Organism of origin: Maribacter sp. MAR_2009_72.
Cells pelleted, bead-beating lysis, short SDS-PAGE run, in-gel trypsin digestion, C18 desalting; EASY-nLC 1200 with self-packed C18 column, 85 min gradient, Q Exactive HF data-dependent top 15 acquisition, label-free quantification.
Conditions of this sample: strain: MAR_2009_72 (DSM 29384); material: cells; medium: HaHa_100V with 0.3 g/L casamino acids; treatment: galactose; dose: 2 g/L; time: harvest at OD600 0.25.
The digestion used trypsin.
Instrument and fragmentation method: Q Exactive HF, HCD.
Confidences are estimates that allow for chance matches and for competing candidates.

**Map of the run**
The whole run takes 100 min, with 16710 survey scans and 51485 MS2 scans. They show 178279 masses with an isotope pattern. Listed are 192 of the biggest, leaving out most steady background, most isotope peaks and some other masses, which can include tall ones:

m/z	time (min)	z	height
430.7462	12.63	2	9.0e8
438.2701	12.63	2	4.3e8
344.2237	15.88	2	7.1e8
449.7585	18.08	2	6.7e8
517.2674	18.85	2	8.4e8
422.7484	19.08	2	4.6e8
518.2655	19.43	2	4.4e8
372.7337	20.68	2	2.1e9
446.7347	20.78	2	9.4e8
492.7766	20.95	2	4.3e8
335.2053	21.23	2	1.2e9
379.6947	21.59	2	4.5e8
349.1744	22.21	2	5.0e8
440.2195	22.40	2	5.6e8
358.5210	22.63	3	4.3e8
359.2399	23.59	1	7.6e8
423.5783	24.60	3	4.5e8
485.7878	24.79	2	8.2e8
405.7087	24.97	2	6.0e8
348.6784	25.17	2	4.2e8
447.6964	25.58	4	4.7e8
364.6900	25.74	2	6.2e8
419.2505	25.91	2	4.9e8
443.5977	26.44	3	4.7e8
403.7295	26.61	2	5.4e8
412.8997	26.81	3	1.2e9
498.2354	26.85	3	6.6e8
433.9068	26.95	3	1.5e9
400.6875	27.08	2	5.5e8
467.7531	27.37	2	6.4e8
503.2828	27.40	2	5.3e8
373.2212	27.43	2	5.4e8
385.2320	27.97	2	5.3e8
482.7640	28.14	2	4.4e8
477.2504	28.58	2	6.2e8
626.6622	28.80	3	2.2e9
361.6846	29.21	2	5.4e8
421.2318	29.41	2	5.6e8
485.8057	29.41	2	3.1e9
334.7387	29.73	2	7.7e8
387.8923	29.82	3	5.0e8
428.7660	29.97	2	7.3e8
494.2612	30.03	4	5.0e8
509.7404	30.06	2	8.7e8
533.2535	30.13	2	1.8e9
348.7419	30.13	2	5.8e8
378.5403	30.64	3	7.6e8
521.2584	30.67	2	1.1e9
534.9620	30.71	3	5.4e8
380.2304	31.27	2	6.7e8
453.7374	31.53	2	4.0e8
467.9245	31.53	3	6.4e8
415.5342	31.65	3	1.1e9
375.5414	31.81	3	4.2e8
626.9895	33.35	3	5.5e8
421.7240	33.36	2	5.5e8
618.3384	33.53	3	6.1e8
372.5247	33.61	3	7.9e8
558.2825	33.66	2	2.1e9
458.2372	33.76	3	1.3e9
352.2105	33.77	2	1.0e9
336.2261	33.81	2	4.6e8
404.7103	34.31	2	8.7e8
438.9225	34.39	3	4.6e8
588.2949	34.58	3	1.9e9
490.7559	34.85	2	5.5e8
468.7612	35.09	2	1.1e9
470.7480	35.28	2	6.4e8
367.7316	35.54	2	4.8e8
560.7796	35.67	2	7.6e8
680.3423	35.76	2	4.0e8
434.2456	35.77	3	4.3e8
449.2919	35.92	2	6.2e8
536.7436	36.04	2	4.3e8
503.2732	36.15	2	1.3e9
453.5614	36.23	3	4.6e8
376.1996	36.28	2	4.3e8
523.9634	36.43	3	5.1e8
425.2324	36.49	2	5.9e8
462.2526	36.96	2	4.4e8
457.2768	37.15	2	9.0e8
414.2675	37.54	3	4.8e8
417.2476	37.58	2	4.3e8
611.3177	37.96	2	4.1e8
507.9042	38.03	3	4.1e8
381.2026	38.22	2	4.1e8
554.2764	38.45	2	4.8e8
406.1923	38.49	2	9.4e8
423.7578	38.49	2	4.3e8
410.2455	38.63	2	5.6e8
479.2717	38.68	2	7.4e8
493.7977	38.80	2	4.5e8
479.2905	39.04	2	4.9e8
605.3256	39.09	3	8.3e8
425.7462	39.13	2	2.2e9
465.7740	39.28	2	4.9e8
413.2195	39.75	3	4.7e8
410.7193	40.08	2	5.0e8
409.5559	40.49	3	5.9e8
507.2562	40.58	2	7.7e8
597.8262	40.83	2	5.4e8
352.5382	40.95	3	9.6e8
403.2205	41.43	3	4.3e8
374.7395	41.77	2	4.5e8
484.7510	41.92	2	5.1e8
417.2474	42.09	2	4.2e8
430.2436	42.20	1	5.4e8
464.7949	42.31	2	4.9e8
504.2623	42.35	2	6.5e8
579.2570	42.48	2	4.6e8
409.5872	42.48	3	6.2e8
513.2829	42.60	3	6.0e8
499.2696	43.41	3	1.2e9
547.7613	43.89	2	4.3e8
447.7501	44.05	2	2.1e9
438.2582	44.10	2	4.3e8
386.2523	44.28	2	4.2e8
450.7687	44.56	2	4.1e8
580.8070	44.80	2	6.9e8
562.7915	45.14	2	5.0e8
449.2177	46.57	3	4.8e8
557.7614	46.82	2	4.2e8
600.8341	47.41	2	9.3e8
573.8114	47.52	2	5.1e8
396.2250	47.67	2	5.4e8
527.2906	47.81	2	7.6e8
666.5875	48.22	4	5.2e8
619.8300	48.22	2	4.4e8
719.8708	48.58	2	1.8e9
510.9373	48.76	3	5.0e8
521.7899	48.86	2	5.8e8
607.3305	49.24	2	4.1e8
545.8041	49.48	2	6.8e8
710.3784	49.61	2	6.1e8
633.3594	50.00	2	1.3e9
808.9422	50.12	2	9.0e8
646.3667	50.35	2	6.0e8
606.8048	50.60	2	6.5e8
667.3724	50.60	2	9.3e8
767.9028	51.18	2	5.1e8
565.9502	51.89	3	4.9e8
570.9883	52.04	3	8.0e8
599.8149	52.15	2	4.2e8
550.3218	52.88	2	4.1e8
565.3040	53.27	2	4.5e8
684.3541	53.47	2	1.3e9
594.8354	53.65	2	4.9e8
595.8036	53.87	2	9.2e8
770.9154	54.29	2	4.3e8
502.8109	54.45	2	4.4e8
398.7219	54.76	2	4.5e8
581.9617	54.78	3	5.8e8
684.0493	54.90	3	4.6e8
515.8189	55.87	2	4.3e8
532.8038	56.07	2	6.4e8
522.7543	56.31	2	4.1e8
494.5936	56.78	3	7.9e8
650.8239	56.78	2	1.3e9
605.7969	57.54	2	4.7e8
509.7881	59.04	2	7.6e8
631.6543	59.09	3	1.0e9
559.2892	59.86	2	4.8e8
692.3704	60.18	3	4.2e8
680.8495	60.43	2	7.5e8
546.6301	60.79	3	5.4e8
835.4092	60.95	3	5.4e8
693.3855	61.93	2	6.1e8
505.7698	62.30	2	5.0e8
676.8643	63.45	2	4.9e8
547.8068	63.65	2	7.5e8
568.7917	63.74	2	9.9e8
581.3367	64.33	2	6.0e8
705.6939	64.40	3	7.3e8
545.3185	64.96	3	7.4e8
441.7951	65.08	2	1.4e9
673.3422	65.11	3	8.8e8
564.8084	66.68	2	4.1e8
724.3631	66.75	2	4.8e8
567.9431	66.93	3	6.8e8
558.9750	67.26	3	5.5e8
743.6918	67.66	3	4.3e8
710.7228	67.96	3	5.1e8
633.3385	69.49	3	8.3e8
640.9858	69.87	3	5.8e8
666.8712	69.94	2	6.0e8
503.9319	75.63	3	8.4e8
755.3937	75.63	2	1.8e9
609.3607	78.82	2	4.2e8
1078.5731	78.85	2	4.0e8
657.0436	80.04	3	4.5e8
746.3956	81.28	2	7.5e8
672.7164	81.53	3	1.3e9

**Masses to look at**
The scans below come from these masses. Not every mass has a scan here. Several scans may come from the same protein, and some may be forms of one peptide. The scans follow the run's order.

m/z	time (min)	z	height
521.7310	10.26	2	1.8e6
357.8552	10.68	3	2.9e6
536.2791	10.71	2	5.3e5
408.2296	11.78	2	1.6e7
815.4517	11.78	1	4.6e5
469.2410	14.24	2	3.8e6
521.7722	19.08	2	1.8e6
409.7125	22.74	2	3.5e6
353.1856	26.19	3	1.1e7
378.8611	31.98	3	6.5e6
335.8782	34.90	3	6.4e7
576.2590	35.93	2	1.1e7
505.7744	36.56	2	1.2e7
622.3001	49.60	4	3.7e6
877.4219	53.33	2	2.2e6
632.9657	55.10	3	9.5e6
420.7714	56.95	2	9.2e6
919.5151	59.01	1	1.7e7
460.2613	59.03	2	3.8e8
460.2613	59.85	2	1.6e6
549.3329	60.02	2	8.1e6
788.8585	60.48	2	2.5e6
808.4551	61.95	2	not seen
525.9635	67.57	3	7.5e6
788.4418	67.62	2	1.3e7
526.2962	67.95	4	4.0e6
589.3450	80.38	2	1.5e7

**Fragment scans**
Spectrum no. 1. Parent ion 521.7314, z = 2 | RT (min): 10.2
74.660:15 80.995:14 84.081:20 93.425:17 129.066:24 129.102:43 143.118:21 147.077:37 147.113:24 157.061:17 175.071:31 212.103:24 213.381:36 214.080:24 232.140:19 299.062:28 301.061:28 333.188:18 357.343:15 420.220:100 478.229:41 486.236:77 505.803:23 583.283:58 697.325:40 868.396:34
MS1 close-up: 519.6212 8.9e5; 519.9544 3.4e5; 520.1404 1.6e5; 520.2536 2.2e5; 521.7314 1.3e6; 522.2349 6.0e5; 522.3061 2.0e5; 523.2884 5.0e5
Peak assignments: y2 at 232.140, y3 at 333.188, y4 at 420.220, y5 at 583.283, y6 at 697.325, y8 at 868.396, b2 at 175.071, b2-H2O at 157.061, b3-H2O at 214.080, a2 at 147.077
Sequence: SSGNNYSTGR
Confidence: 0.99

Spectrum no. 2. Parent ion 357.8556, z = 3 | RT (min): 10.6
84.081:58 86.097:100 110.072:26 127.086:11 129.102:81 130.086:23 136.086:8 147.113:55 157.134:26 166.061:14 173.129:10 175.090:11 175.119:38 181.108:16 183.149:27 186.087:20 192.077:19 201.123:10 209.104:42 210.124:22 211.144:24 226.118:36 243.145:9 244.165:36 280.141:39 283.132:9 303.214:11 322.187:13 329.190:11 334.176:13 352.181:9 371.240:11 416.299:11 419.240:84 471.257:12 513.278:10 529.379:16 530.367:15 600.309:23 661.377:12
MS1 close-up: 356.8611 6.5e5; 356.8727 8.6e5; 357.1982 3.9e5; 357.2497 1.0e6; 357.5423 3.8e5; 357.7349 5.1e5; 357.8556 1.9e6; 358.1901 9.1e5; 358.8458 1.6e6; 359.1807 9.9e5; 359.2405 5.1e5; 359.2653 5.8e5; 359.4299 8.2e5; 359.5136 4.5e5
Peak assignments: y1 at 175.119, y2 at 322.187, y3 at 419.240, y3++ at 210.124, y5 at 661.377, y8+++ at 334.176, b2 at 209.104, b3 at 280.141, a2 at 181.108, precursor-NH3+++ at 352.181, K-NH3 immonium at 84.081, H immonium at 110.072
Sequence: AHAMNKPFR
Confidence: 0.99

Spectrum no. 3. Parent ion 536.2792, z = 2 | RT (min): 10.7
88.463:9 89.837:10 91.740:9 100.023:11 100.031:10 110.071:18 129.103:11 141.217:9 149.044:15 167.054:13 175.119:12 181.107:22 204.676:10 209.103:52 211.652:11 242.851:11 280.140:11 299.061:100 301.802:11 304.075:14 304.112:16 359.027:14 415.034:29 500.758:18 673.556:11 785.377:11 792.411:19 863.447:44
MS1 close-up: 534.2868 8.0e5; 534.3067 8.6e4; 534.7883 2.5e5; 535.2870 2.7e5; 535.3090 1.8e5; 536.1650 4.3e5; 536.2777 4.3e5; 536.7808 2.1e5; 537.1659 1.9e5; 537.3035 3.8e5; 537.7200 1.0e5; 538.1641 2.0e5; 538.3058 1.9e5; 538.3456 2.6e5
The same neutral mass as scan 2, at another charge and at about the same time. The peaks in common include that scan's b2, b3 and y1.
Peak assignments: y1 at 175.119, y6 at 792.411, y7 at 863.447, y8++ at 500.758, b2 at 209.103, b3 at 280.140, a2 at 181.107, H immonium at 110.071
Sequence: AHAMNKPFR
Confidence: 0.98

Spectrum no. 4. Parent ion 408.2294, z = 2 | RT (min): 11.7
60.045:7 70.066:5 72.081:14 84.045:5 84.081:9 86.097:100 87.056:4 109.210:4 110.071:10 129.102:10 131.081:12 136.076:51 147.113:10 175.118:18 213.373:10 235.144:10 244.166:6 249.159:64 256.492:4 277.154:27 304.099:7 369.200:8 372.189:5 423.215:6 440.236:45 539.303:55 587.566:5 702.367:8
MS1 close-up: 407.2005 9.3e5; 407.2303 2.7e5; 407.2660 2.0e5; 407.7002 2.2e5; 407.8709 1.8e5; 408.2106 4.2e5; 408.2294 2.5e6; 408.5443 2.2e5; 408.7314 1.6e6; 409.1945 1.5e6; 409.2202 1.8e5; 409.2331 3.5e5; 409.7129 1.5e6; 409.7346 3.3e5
Peak assignments: y1 at 175.118, y3 at 369.200, y4 at 440.236, y5 at 539.303, y6 at 702.367, b2 at 277.154, a2 at 249.159, V immonium at 72.081, L/I immonium at 86.097, H immonium at 110.071, Y immonium at 136.076
Sequence: IYVAGHR
Confidence: 0.99
Source protein: GDP-L-fucose synthase (fcl, A0ABY0UUW4, Maribacter dokdonensis)

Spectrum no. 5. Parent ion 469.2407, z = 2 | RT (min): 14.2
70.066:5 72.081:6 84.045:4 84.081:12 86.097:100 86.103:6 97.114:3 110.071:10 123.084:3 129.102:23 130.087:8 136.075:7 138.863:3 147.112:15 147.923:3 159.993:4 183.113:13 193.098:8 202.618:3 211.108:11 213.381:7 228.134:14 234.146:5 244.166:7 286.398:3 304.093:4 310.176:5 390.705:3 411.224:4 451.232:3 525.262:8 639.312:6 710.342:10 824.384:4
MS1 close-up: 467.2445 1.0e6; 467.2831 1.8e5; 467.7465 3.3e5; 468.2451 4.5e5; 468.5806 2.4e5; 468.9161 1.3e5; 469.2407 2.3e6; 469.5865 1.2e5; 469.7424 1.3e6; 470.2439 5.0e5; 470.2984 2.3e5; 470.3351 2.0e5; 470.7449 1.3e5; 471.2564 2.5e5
Peak assignments: y1 at 147.112, y2 at 310.176, y3 at 411.224, y4 at 525.262, y5 at 639.312, y6 at 710.342, y7 at 824.384, b2 at 228.134, y1-H2O at 129.102, y1-NH3 at 130.087, b2-NH3 at 211.108, K-NH3 immonium at 84.081, L/I immonium at 86.097, Y immonium at 136.075
Sequence: LNANNTYK
Confidence: 0.99

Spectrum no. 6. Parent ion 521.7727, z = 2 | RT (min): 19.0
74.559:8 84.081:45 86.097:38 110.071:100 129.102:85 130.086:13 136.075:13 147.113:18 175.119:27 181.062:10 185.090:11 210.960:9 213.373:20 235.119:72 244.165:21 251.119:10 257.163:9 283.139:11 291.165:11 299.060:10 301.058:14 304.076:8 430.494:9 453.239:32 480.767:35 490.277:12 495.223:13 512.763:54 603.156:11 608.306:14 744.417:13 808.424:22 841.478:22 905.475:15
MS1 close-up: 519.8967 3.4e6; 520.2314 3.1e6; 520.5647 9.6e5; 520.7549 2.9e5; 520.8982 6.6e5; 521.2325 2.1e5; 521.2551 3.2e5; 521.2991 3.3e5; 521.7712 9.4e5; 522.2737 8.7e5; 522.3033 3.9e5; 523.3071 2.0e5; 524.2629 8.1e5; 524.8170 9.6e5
Peak assignments: y1 at 147.113, y3 at 291.165, y5 at 495.223, y6 at 608.306, y8 at 808.424, y9 at 905.475, y9++ at 453.239, b2 at 235.119, y1-H2O at 129.102, y1-NH3 at 130.086, y9-CH4SO at 841.478, precursor-H2O++ at 512.763, PS internal at 185.090, K-NH3 immonium at 84.081, L/I immonium at 86.097, H immonium at 110.071
Sequence: HPSILGM[+15.9949]SGK
Confidence: 0.99

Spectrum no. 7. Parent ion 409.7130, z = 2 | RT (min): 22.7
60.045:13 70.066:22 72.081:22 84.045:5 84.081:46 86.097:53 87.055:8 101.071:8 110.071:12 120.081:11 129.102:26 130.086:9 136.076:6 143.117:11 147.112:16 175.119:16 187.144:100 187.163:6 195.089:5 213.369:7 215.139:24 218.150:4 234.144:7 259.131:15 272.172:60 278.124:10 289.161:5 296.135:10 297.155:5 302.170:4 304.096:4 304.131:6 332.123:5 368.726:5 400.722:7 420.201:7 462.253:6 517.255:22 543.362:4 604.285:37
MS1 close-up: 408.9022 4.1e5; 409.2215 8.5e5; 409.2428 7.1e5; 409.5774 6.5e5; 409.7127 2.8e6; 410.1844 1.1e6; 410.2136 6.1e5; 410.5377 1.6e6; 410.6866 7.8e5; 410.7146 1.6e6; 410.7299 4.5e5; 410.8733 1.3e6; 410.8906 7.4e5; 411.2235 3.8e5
Peak assignments: y1 at 175.119, y3 at 289.161, y4 at 420.201, y5 at 517.255, y5++ at 259.131, y6 at 604.285, b2 at 215.139, b3 at 302.170, a2 at 187.144, S immonium at 60.045, P immonium at 70.066, L/I immonium at 86.097
Sequence: TISPMGGR
Confidence: 0.99
Source protein: DNA mismatch repair protein MutS (mutS, A0ABY0US71, Maribacter dokdonensis)

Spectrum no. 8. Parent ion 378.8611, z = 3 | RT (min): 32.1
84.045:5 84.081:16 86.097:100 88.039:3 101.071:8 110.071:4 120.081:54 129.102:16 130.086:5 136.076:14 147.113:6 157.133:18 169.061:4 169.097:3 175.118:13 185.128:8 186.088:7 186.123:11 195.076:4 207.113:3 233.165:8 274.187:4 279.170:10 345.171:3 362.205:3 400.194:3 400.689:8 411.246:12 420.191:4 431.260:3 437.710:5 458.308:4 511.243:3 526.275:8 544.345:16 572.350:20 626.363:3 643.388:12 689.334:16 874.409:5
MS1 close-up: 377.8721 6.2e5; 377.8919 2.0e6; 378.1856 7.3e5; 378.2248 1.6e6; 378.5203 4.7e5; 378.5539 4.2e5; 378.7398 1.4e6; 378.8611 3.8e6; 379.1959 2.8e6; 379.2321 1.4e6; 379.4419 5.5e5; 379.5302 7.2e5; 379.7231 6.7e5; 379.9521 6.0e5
Peak assignments: y1 at 175.118, y2 at 274.187, y3 at 411.246, y4 at 526.275, y5 at 689.334, y5++ at 345.171, y7 at 874.409, y7++ at 437.710, y8++ at 511.243, y6-H2O++ at 400.194, y6-NH3++ at 400.689, a2 at 233.165, GQ internal at 186.088, Q-NH3 immonium at 84.045, L/I immonium at 86.097, D immonium at 88.039, Q immonium at 101.071, H immonium at 110.071, F immonium at 120.081, Y immonium at 136.076
Sequence: IFGQYDHVR
Confidence: 0.99
Source protein: Methyltransferase domain-containing protein (SAMN05192545_0401, A0ABY0U1G8, Maribacter dokdonensis)

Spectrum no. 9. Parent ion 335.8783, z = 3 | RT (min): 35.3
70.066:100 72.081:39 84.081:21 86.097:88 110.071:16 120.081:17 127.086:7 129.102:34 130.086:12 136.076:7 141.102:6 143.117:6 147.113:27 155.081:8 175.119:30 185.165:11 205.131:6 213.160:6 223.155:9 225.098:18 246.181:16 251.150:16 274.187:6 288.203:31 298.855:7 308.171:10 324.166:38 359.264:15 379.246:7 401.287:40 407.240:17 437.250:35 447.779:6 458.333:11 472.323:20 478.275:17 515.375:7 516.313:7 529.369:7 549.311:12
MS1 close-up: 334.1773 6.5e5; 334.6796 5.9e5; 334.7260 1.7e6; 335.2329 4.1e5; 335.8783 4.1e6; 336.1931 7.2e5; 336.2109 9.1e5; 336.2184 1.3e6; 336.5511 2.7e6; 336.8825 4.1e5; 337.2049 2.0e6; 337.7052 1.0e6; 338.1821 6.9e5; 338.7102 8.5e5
Peak assignments: y1 at 175.119, y2 at 288.203, y3 at 401.287, y4 at 472.323, b2 at 225.098, b3 at 324.166, b4 at 437.250, VL-CO internal at 185.165, VL internal at 213.160, P immonium at 70.066, V immonium at 72.081, L/I immonium at 86.097, H immonium at 110.071
Sequence: SHVLPALIR
Confidence: 0.99
Source protein: GDP-L-fucose synthase (fcl, A0ABY0UUW4, Maribacter dokdonensis)
Likely co-fragmented peptide: HLGVAAVIVK/3 at m/z 336.22, with y1 at 147.113, y2 at 246.181, b2 at 251.150, b3 at 308.171, y3 at 359.264, b4 at 407.240, y4 at 458.333, b5 at 478.275, y5 at 529.369, b6 at 549.311

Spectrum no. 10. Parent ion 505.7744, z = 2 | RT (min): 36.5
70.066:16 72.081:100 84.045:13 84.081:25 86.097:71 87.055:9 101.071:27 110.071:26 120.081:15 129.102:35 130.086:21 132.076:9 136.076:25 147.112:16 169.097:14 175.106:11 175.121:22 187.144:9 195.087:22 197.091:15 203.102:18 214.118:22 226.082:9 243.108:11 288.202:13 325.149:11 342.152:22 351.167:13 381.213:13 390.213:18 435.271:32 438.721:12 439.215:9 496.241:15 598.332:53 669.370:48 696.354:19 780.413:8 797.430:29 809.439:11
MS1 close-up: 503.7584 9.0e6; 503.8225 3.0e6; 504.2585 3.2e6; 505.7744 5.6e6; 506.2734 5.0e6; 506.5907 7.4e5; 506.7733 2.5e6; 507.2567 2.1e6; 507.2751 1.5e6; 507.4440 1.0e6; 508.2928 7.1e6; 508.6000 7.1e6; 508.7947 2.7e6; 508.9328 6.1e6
Peak assignments: y1 at 175.121, y2 at 288.202, y3 at 435.271, y4 at 598.332, y5 at 669.370, y6 at 797.430, b2 at 214.118, y6-NH3 at 780.413, b2-NH3 at 197.091, b3-NH3 at 325.149, NQ internal at 243.108, V immonium at 72.081, Q-NH3 immonium at 84.045, L/I immonium at 86.097, N immonium at 87.055, Q immonium at 101.071, F immonium at 120.081, Y immonium at 136.076
Sequence: VNQAYFIR
Confidence: 0.99

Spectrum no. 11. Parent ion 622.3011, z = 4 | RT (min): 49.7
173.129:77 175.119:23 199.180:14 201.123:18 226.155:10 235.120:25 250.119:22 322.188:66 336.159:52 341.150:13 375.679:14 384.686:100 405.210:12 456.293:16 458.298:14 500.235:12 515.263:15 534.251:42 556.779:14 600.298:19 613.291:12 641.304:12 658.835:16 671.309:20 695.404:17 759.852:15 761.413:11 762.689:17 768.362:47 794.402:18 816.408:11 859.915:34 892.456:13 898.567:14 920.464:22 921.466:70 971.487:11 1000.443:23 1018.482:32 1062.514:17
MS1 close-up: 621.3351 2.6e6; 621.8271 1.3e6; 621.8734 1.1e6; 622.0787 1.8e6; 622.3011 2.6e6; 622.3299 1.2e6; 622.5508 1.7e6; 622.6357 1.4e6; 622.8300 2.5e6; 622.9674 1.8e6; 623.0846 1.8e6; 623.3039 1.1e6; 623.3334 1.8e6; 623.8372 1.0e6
Peak assignments: none made
Sequence: no reliable match

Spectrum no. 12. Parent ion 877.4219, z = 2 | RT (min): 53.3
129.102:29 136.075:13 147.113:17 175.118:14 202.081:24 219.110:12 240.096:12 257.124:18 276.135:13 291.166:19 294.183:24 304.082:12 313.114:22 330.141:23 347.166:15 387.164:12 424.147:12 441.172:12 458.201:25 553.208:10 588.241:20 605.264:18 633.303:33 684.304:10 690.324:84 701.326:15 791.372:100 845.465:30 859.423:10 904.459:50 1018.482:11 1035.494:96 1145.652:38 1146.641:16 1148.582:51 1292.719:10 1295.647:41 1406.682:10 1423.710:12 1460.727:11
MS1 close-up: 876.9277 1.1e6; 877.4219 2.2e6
Peak assignments: y1 at 147.113, y3 at 291.166, y6 at 633.303, y7 at 690.324, y8 at 791.372, y9 at 904.459, y10 at 1035.494, y11 at 1148.582, y12 at 1295.647, y13 at 1423.710, b2 at 202.081, b3 at 330.141, b4 at 458.201, b5 at 605.264, y1-H2O at 129.102, y13-NH3 at 1406.682, b3-NH3 at 313.114, b4-NH3 at 441.172, b5-NH3 at 588.241, b6-NH3 at 701.326, QQ internal at 257.124, QF internal at 276.135
Sequence: SNQQFIMITGPNMSGK as its M+1 isotope
Confidence: 0.99
Source protein: DNA mismatch repair protein MutS (mutS, A0ABY0US71, Maribacter dokdonensis)

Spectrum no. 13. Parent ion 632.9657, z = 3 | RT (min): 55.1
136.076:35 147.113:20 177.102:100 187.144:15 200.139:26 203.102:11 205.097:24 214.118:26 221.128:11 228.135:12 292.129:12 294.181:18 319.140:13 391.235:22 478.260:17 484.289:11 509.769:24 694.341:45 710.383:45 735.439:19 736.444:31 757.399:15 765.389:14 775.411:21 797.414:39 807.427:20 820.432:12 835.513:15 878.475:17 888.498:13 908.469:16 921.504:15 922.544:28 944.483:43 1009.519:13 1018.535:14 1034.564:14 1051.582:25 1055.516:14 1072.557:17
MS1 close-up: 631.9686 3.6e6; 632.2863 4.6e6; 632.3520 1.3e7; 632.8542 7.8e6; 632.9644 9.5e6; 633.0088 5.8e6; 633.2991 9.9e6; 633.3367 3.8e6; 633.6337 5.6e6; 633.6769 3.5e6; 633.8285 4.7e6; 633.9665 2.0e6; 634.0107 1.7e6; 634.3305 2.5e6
Peak assignments: y1 at 147.113, y4 at 484.289, y6 at 710.383, y7 at 797.414, y8 at 944.483, b2 at 205.097, b3 at 319.140, y9-NH3 at 1055.516, a2 at 177.102, NL-CO internal at 200.139, NL internal at 228.135, YQ internal at 292.129, Y immonium at 136.076
Sequence: GFNLDDYQFSPEHTVK
Confidence: 0.99

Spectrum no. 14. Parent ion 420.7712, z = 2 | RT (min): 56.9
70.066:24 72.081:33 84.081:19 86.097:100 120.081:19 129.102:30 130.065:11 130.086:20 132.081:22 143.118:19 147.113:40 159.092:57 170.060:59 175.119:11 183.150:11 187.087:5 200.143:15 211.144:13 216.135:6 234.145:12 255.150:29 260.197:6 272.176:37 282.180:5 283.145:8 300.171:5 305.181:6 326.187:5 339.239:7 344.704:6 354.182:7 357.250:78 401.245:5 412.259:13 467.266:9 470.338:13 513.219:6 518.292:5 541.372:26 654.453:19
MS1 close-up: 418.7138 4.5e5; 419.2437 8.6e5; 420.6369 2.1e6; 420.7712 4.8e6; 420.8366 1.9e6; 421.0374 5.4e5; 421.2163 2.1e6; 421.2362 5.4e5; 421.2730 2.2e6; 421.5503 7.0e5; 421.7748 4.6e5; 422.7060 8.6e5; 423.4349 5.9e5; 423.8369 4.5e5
Peak assignments: y1 at 147.113, y2 at 260.197, y3 at 357.250, y4 at 470.338, y5 at 541.372, y6 at 654.453, b2 at 300.171, y1-H2O at 129.102, y1-NH3 at 130.086, y3-H2O at 339.239, a2 at 272.176, precursor-NH3++ at 412.259, LP-CO internal at 183.150, LP internal at 211.144, ALP internal at 282.180, P immonium at 70.066, K-NH3 immonium at 84.081, L/I immonium at 86.097, W immonium at 159.092
Sequence: WLALPLK
Confidence: 0.99
Source protein: DNA mismatch repair protein MutS (mutS, A0ABY0US71, Maribacter dokdonensis)

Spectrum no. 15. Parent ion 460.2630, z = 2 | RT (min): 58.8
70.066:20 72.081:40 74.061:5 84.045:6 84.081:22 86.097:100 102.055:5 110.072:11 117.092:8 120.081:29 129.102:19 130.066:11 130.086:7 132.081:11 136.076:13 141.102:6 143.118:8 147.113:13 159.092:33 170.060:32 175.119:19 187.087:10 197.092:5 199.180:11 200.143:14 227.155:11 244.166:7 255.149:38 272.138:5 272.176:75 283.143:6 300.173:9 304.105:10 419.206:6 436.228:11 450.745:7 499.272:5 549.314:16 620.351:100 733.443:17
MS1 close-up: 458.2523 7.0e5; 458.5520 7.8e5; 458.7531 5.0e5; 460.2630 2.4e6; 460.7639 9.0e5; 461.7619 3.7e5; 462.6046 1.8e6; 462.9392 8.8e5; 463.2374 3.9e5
Peak assignments: y1 at 175.119, y3 at 436.228, y4 at 549.314, y5 at 620.351, y6 at 733.443, b2 at 300.173, y2-NH3 at 272.138, y3-NH3 at 419.206, a2 at 272.176, L/I immonium at 86.097, F immonium at 120.081, W immonium at 159.092
Sequence: WIALFNR
Confidence: 0.99

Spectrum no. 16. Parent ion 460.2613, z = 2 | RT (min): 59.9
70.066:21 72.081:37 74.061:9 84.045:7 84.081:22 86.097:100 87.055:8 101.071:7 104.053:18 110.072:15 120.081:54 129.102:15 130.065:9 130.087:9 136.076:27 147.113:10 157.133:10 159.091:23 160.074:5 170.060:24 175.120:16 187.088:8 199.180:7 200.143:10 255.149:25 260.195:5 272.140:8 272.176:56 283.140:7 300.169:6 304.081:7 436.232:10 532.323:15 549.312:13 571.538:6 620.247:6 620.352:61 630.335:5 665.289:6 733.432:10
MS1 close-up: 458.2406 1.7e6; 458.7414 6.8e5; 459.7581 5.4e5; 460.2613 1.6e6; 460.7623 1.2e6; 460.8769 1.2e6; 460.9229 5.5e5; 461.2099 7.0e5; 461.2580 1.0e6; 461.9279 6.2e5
Same precursor as scan 15. The peaks in common include that scan's b2, y1, y3, y4, y5 and y6.
Peak assignments: y1 at 175.120, y3 at 436.232, y4 at 549.312, y5 at 620.352, y6 at 733.432, b2 at 300.169, y2-NH3 at 272.140, a2 at 272.176, L/I immonium at 86.097, N immonium at 87.055, F immonium at 120.081, W immonium at 159.091
Sequence: WIALFNR
Confidence: 0.99

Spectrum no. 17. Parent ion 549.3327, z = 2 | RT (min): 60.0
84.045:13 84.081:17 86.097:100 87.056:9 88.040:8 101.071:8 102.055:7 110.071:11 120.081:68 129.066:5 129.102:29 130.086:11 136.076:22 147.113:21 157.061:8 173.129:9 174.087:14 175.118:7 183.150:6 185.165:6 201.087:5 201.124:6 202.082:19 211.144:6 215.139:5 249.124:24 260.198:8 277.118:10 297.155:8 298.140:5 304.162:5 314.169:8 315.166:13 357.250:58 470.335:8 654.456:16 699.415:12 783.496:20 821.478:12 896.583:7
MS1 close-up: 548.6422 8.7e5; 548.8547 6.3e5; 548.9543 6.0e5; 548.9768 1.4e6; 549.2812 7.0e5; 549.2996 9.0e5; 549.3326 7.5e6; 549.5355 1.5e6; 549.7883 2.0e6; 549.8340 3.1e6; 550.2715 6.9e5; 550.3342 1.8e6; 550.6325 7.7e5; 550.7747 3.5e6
Peak assignments: y1 at 147.113, y2 at 260.198, y3 at 357.250, y4 at 470.335, y6 at 654.456, y7 at 783.496, y8 at 896.583, b2 at 202.082, b3 at 315.166, y1-H2O at 129.102, y1-NH3 at 130.086, b3-H2O at 297.155, b3-NH3 at 298.140, a1 at 87.056, a2 at 174.087, SL-CO internal at 173.129, IP-CO internal at 183.150, EA internal at 201.087, SL internal at 201.124, IP internal at 211.144, LEA internal at 314.169, E-H2O immonium at 84.045, K-NH3 immonium at 84.081, L/I immonium at 86.097, E immonium at 102.055
Sequence: NSLEALIPIK
Confidence: 0.70
Lower-ranked matches: NSLEAILPIK 0.25
Leucine and isoleucine cannot be told apart here.
Source protein: DNA mismatch repair protein MutS (mutS, A0ABY0US71, Maribacter dokdonensis)

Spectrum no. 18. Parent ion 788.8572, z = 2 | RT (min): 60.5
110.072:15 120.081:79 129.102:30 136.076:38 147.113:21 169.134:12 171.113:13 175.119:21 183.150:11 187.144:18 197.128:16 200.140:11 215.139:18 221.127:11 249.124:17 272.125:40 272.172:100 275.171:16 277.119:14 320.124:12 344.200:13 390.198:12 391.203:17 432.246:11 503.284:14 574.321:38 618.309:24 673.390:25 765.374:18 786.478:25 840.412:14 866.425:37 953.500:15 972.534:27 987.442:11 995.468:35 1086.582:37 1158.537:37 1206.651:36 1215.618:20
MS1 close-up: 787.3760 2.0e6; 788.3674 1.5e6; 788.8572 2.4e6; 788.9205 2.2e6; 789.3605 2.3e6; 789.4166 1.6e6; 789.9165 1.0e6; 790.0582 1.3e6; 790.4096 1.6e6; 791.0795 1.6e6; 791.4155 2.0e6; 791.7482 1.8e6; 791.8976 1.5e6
Peak assignments: y1 at 147.113, y4 at 432.246, y6 at 618.309, y7 at 765.374, y8 at 866.425, y9 at 995.468, y10 at 1158.537, b3 at 272.125, a2 at 129.102, GDF internal at 320.124, F immonium at 120.081, Y immonium at 136.076
Sequence: VGDFYETFGEDAVK
Confidence: 0.90
Source protein: DNA mismatch repair protein MutS (mutS, A0ABY0US71, Maribacter dokdonensis)
Likely co-fragmented peptide: LTFENGELVAIDGAK/2 at m/z 788.92, with b2 at 215.139, y3 at 275.171, y4 at 390.198, y5 at 503.284, y6 at 574.321, y7 at 673.390, y8 at 786.478, y10 at 972.534, y11 at 1086.582, y12 at 1215.618

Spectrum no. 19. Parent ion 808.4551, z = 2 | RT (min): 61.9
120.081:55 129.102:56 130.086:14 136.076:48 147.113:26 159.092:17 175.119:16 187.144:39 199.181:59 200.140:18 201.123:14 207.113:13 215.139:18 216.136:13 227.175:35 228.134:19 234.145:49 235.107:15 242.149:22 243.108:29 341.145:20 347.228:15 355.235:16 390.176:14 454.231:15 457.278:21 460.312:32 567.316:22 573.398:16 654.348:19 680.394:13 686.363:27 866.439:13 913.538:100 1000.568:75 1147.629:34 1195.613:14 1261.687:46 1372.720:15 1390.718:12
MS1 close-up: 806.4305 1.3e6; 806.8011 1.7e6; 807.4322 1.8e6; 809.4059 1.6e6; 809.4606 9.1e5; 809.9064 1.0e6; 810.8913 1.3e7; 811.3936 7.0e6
Peak assignments: y1 at 147.113, y2 at 234.145, y3 at 347.228, y4 at 460.312, y5 at 573.398, y8 at 913.538, y9 at 1000.568, y10 at 1147.629, y11 at 1261.687, b2 at 227.175, b3 at 355.235, y1-H2O at 129.102, y1-NH3 at 130.086, y2-H2O at 216.136, y12-NH3 at 1372.720, a2 at 199.181, IS internal at 201.123, FS-CO internal at 207.113, FS internal at 235.107, LQ internal at 242.149, QN internal at 243.108, PNE internal at 341.145, QNF internal at 390.176, PNEI internal at 454.231, PNEIL internal at 567.316, PNEILI internal at 680.394, F immonium at 120.081
Sequence: LLQNFSPNEILISK
Confidence: 0.99
Source protein: a variant or close relative of DNA mismatch repair protein MutS (mutS, A0ABY0US71, Maribacter dokdonensis)

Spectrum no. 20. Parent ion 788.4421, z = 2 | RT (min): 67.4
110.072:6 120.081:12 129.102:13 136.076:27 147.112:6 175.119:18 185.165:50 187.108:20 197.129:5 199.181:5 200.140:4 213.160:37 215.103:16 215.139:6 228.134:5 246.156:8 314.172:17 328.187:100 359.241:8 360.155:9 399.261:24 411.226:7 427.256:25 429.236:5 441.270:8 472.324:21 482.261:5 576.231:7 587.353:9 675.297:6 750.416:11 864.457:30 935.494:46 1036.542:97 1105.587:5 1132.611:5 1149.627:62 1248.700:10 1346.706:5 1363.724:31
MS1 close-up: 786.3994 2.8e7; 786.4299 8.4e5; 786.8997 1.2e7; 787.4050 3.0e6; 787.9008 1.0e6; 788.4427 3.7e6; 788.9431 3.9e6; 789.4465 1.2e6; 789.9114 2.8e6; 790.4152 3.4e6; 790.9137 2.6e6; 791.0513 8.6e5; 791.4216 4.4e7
Peak assignments: y1 at 175.119, y2 at 246.156, y3 at 359.241, y4 at 472.324, y5 at 587.353, y6 at 750.416, y7 at 864.457, y8 at 935.494, y9 at 1036.542, y10 at 1149.627, y11 at 1248.700, y12 at 1363.724, b2 at 213.160, b3 at 328.187, b4 at 427.256, y10-NH3 at 1132.611, y12-NH3 at 1346.706, a2 at 185.165, a4 at 399.261, VD-CO internal at 187.108, LT-H2O internal at 197.129, VD internal at 215.103, LT internal at 215.139, VDV internal at 314.172, DVLT internal at 429.236, Y immonium at 136.076
Sequence: IVDVLTANYDIIAR
Confidence: 0.99

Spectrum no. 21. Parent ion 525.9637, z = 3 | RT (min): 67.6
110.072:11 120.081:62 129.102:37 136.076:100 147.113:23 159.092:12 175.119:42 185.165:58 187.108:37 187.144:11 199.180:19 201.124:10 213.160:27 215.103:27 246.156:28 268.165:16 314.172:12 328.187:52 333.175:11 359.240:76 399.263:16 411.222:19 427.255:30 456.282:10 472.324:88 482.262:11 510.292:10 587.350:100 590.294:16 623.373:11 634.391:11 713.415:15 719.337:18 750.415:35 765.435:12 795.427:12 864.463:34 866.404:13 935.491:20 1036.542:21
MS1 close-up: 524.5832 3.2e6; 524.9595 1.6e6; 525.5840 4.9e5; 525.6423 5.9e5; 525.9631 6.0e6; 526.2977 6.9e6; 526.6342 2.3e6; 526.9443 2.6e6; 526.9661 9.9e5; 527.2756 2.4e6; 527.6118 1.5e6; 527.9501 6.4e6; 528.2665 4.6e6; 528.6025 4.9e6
The same neutral mass as scan 20, in a different charge state and at about the same time. Shared peaks include scan 20's y2, y3, y4, y5, y6, y7, y8 and y9.
Peak assignments: y1 at 175.119, y2 at 246.156, y3 at 359.240, y4 at 472.324, y5 at 587.350, y6 at 750.415, y7 at 864.463, y8 at 935.491, y9 at 1036.542, b2 at 213.160, b3 at 328.187, b4 at 427.255, b6-H2O at 623.373, a2 at 185.165, a4 at 399.263, VD-CO internal at 187.108, VD internal at 215.103, VDV internal at 314.172, Y immonium at 136.076
Sequence: IVDVLTANYDIIAR
Confidence: 0.99
Likely co-fragmented peptide: KLDVVSAFEAWGEK/3 at m/z 526.94, with y1 at 147.113, y3 at 333.175, b4 at 456.282, y5 at 590.294, b7 at 713.415, y6 at 719.337, y7 at 866.404

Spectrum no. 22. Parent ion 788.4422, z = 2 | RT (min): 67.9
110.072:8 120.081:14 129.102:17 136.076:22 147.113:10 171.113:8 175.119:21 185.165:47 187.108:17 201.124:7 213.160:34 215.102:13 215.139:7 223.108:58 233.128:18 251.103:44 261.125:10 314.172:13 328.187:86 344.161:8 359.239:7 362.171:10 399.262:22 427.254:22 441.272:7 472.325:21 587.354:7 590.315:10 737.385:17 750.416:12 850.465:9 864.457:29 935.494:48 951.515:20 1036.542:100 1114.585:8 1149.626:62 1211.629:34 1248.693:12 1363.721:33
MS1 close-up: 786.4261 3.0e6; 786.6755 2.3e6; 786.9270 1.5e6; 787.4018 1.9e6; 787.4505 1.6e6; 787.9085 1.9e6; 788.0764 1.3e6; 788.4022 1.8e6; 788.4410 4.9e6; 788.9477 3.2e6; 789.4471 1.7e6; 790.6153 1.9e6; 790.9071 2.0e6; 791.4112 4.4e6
The same precursor as scan 20. The peaks in common include scan 20's y5, y6, y7, y8, y9, y10, y11 and y12.
Peak assignments: y1 at 175.119, y3 at 359.239, y4 at 472.325, y5 at 587.354, y6 at 750.416, y7 at 864.457, y8 at 935.494, y9 at 1036.542, y10 at 1149.626, y11 at 1248.693, y12 at 1363.721, b2 at 213.160, b3 at 328.187, b4 at 427.254, a2 at 185.165, a4 at 399.262, VD-CO internal at 187.108, VD internal at 215.102, LT internal at 215.139, VDV internal at 314.172, Y immonium at 136.076
Sequence: IVDVLTANYDIIAR
Confidence: 0.99

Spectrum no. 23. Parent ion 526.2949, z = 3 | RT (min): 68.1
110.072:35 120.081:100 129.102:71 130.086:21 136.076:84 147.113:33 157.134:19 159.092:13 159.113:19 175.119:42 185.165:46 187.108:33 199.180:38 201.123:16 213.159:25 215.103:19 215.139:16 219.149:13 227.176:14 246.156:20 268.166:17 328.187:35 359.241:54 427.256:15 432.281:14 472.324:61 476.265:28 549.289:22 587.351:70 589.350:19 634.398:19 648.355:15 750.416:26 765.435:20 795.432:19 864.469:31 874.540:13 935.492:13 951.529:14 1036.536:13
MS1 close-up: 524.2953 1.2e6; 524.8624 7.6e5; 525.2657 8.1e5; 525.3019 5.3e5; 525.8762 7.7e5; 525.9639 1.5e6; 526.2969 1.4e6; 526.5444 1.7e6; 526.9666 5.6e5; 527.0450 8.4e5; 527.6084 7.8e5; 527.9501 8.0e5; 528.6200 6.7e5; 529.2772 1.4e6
Peak assignments: y1 at 175.119, y2 at 246.156, y3 at 359.241, y4 at 472.324, y5 at 587.351, y6 at 750.416, y8 at 935.492, y9 at 1036.536, b2 at 213.159, b3 at 328.187, b4 at 427.256, a2 at 185.165, VD-CO internal at 187.108, II-CO internal at 199.180, VD internal at 215.103, LT internal at 215.139, II internal at 227.176, Y immonium at 136.076
Sequence: IVDVLTANYDIIAR as its M+1 isotope
Confidence: 0.99

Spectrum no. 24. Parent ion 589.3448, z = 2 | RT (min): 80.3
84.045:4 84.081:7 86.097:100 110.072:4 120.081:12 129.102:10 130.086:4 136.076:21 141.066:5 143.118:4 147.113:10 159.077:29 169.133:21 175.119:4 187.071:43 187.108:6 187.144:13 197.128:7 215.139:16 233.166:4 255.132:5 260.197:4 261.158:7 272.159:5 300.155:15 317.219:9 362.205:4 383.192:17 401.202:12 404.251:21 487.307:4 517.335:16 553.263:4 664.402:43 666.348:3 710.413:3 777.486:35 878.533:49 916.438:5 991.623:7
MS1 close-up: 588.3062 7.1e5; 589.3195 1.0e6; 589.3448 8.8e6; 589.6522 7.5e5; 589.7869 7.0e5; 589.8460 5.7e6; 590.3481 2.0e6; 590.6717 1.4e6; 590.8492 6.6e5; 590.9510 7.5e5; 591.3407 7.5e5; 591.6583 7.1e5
Peak assignments: y1 at 147.113, y2 at 260.197, y3 at 317.219, y4 at 404.251, y5 at 517.335, y6 at 664.402, y7 at 777.486, y8 at 878.533, y9 at 991.623, b2 at 187.071, b3 at 300.155, b4 at 401.202, y1-H2O at 129.102, y1-NH3 at 130.086, y9-H2O++ at 487.307, b4-H2O at 383.192, a2 at 159.077, a3 at 272.159, LT-CO internal at 187.144, LT-H2O internal at 197.128, LT internal at 215.139, LF-CO internal at 233.166, LF internal at 261.158, TLF internal at 362.205, K-NH3 immonium at 84.081, L/I immonium at 86.097, F immonium at 120.081
Sequence: DALTLFISGLK
Confidence: 0.99

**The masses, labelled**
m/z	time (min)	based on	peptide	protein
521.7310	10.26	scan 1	SSGNNYSTGR	-
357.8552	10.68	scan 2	AHAMNKPFR	-
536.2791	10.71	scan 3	AHAMNKPFR	-
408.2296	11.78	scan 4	IYVAGHR	fcl
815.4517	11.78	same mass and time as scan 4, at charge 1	IYVAGHR	fcl
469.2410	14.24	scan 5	LNANNTYK	-
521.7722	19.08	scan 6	HPSILGM[+15.9949]SGK	-
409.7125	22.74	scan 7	TISPMGGR	mutS
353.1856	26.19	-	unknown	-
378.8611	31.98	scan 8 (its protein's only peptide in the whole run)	IFGQYDHVR	Methyltransferase domain-containing protein (A0ABY0U1G8) (rests on one peptide)
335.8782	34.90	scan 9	SHVLPALIR	fcl
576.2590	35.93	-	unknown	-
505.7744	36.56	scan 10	VNQAYFIR	-
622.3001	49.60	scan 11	unknown	-
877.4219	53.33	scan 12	SNQQFIMITGPNMSGK as its M+1 isotope	mutS
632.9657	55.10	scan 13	GFNLDDYQFSPEHTVK	-
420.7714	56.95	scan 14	WLALPLK	mutS
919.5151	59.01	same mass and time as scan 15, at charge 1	WIALFNR	-
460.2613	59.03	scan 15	WIALFNR	-
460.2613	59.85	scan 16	WIALFNR	-
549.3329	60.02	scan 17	NSLEALIPIK (I or L uncertain)	mutS
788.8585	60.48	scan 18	VGDFYETFGEDAVK	mutS
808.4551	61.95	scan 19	LLQNFSPNEILISK	a variant or close relative of mutS
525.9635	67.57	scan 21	IVDVLTANYDIIAR	-
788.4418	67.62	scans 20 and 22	IVDVLTANYDIIAR	-
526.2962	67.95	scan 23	IVDVLTANYDIIAR as its M+1 isotope	-
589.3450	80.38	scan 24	DALTLFISGLK	-

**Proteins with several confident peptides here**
- Scans 4 and 9: 2 peptides of GDP-L-fucose synthase (fcl, A0ABY0UUW4, Maribacter dokdonensis). These scans cover residues 8-14 and 180-188 of its 363 residues.
- Scans 7, 12, 14, 17, 18 and 19: 6 peptides of DNA mismatch repair protein MutS (mutS, A0ABY0US71, Maribacter dokdonensis) or of its close relatives.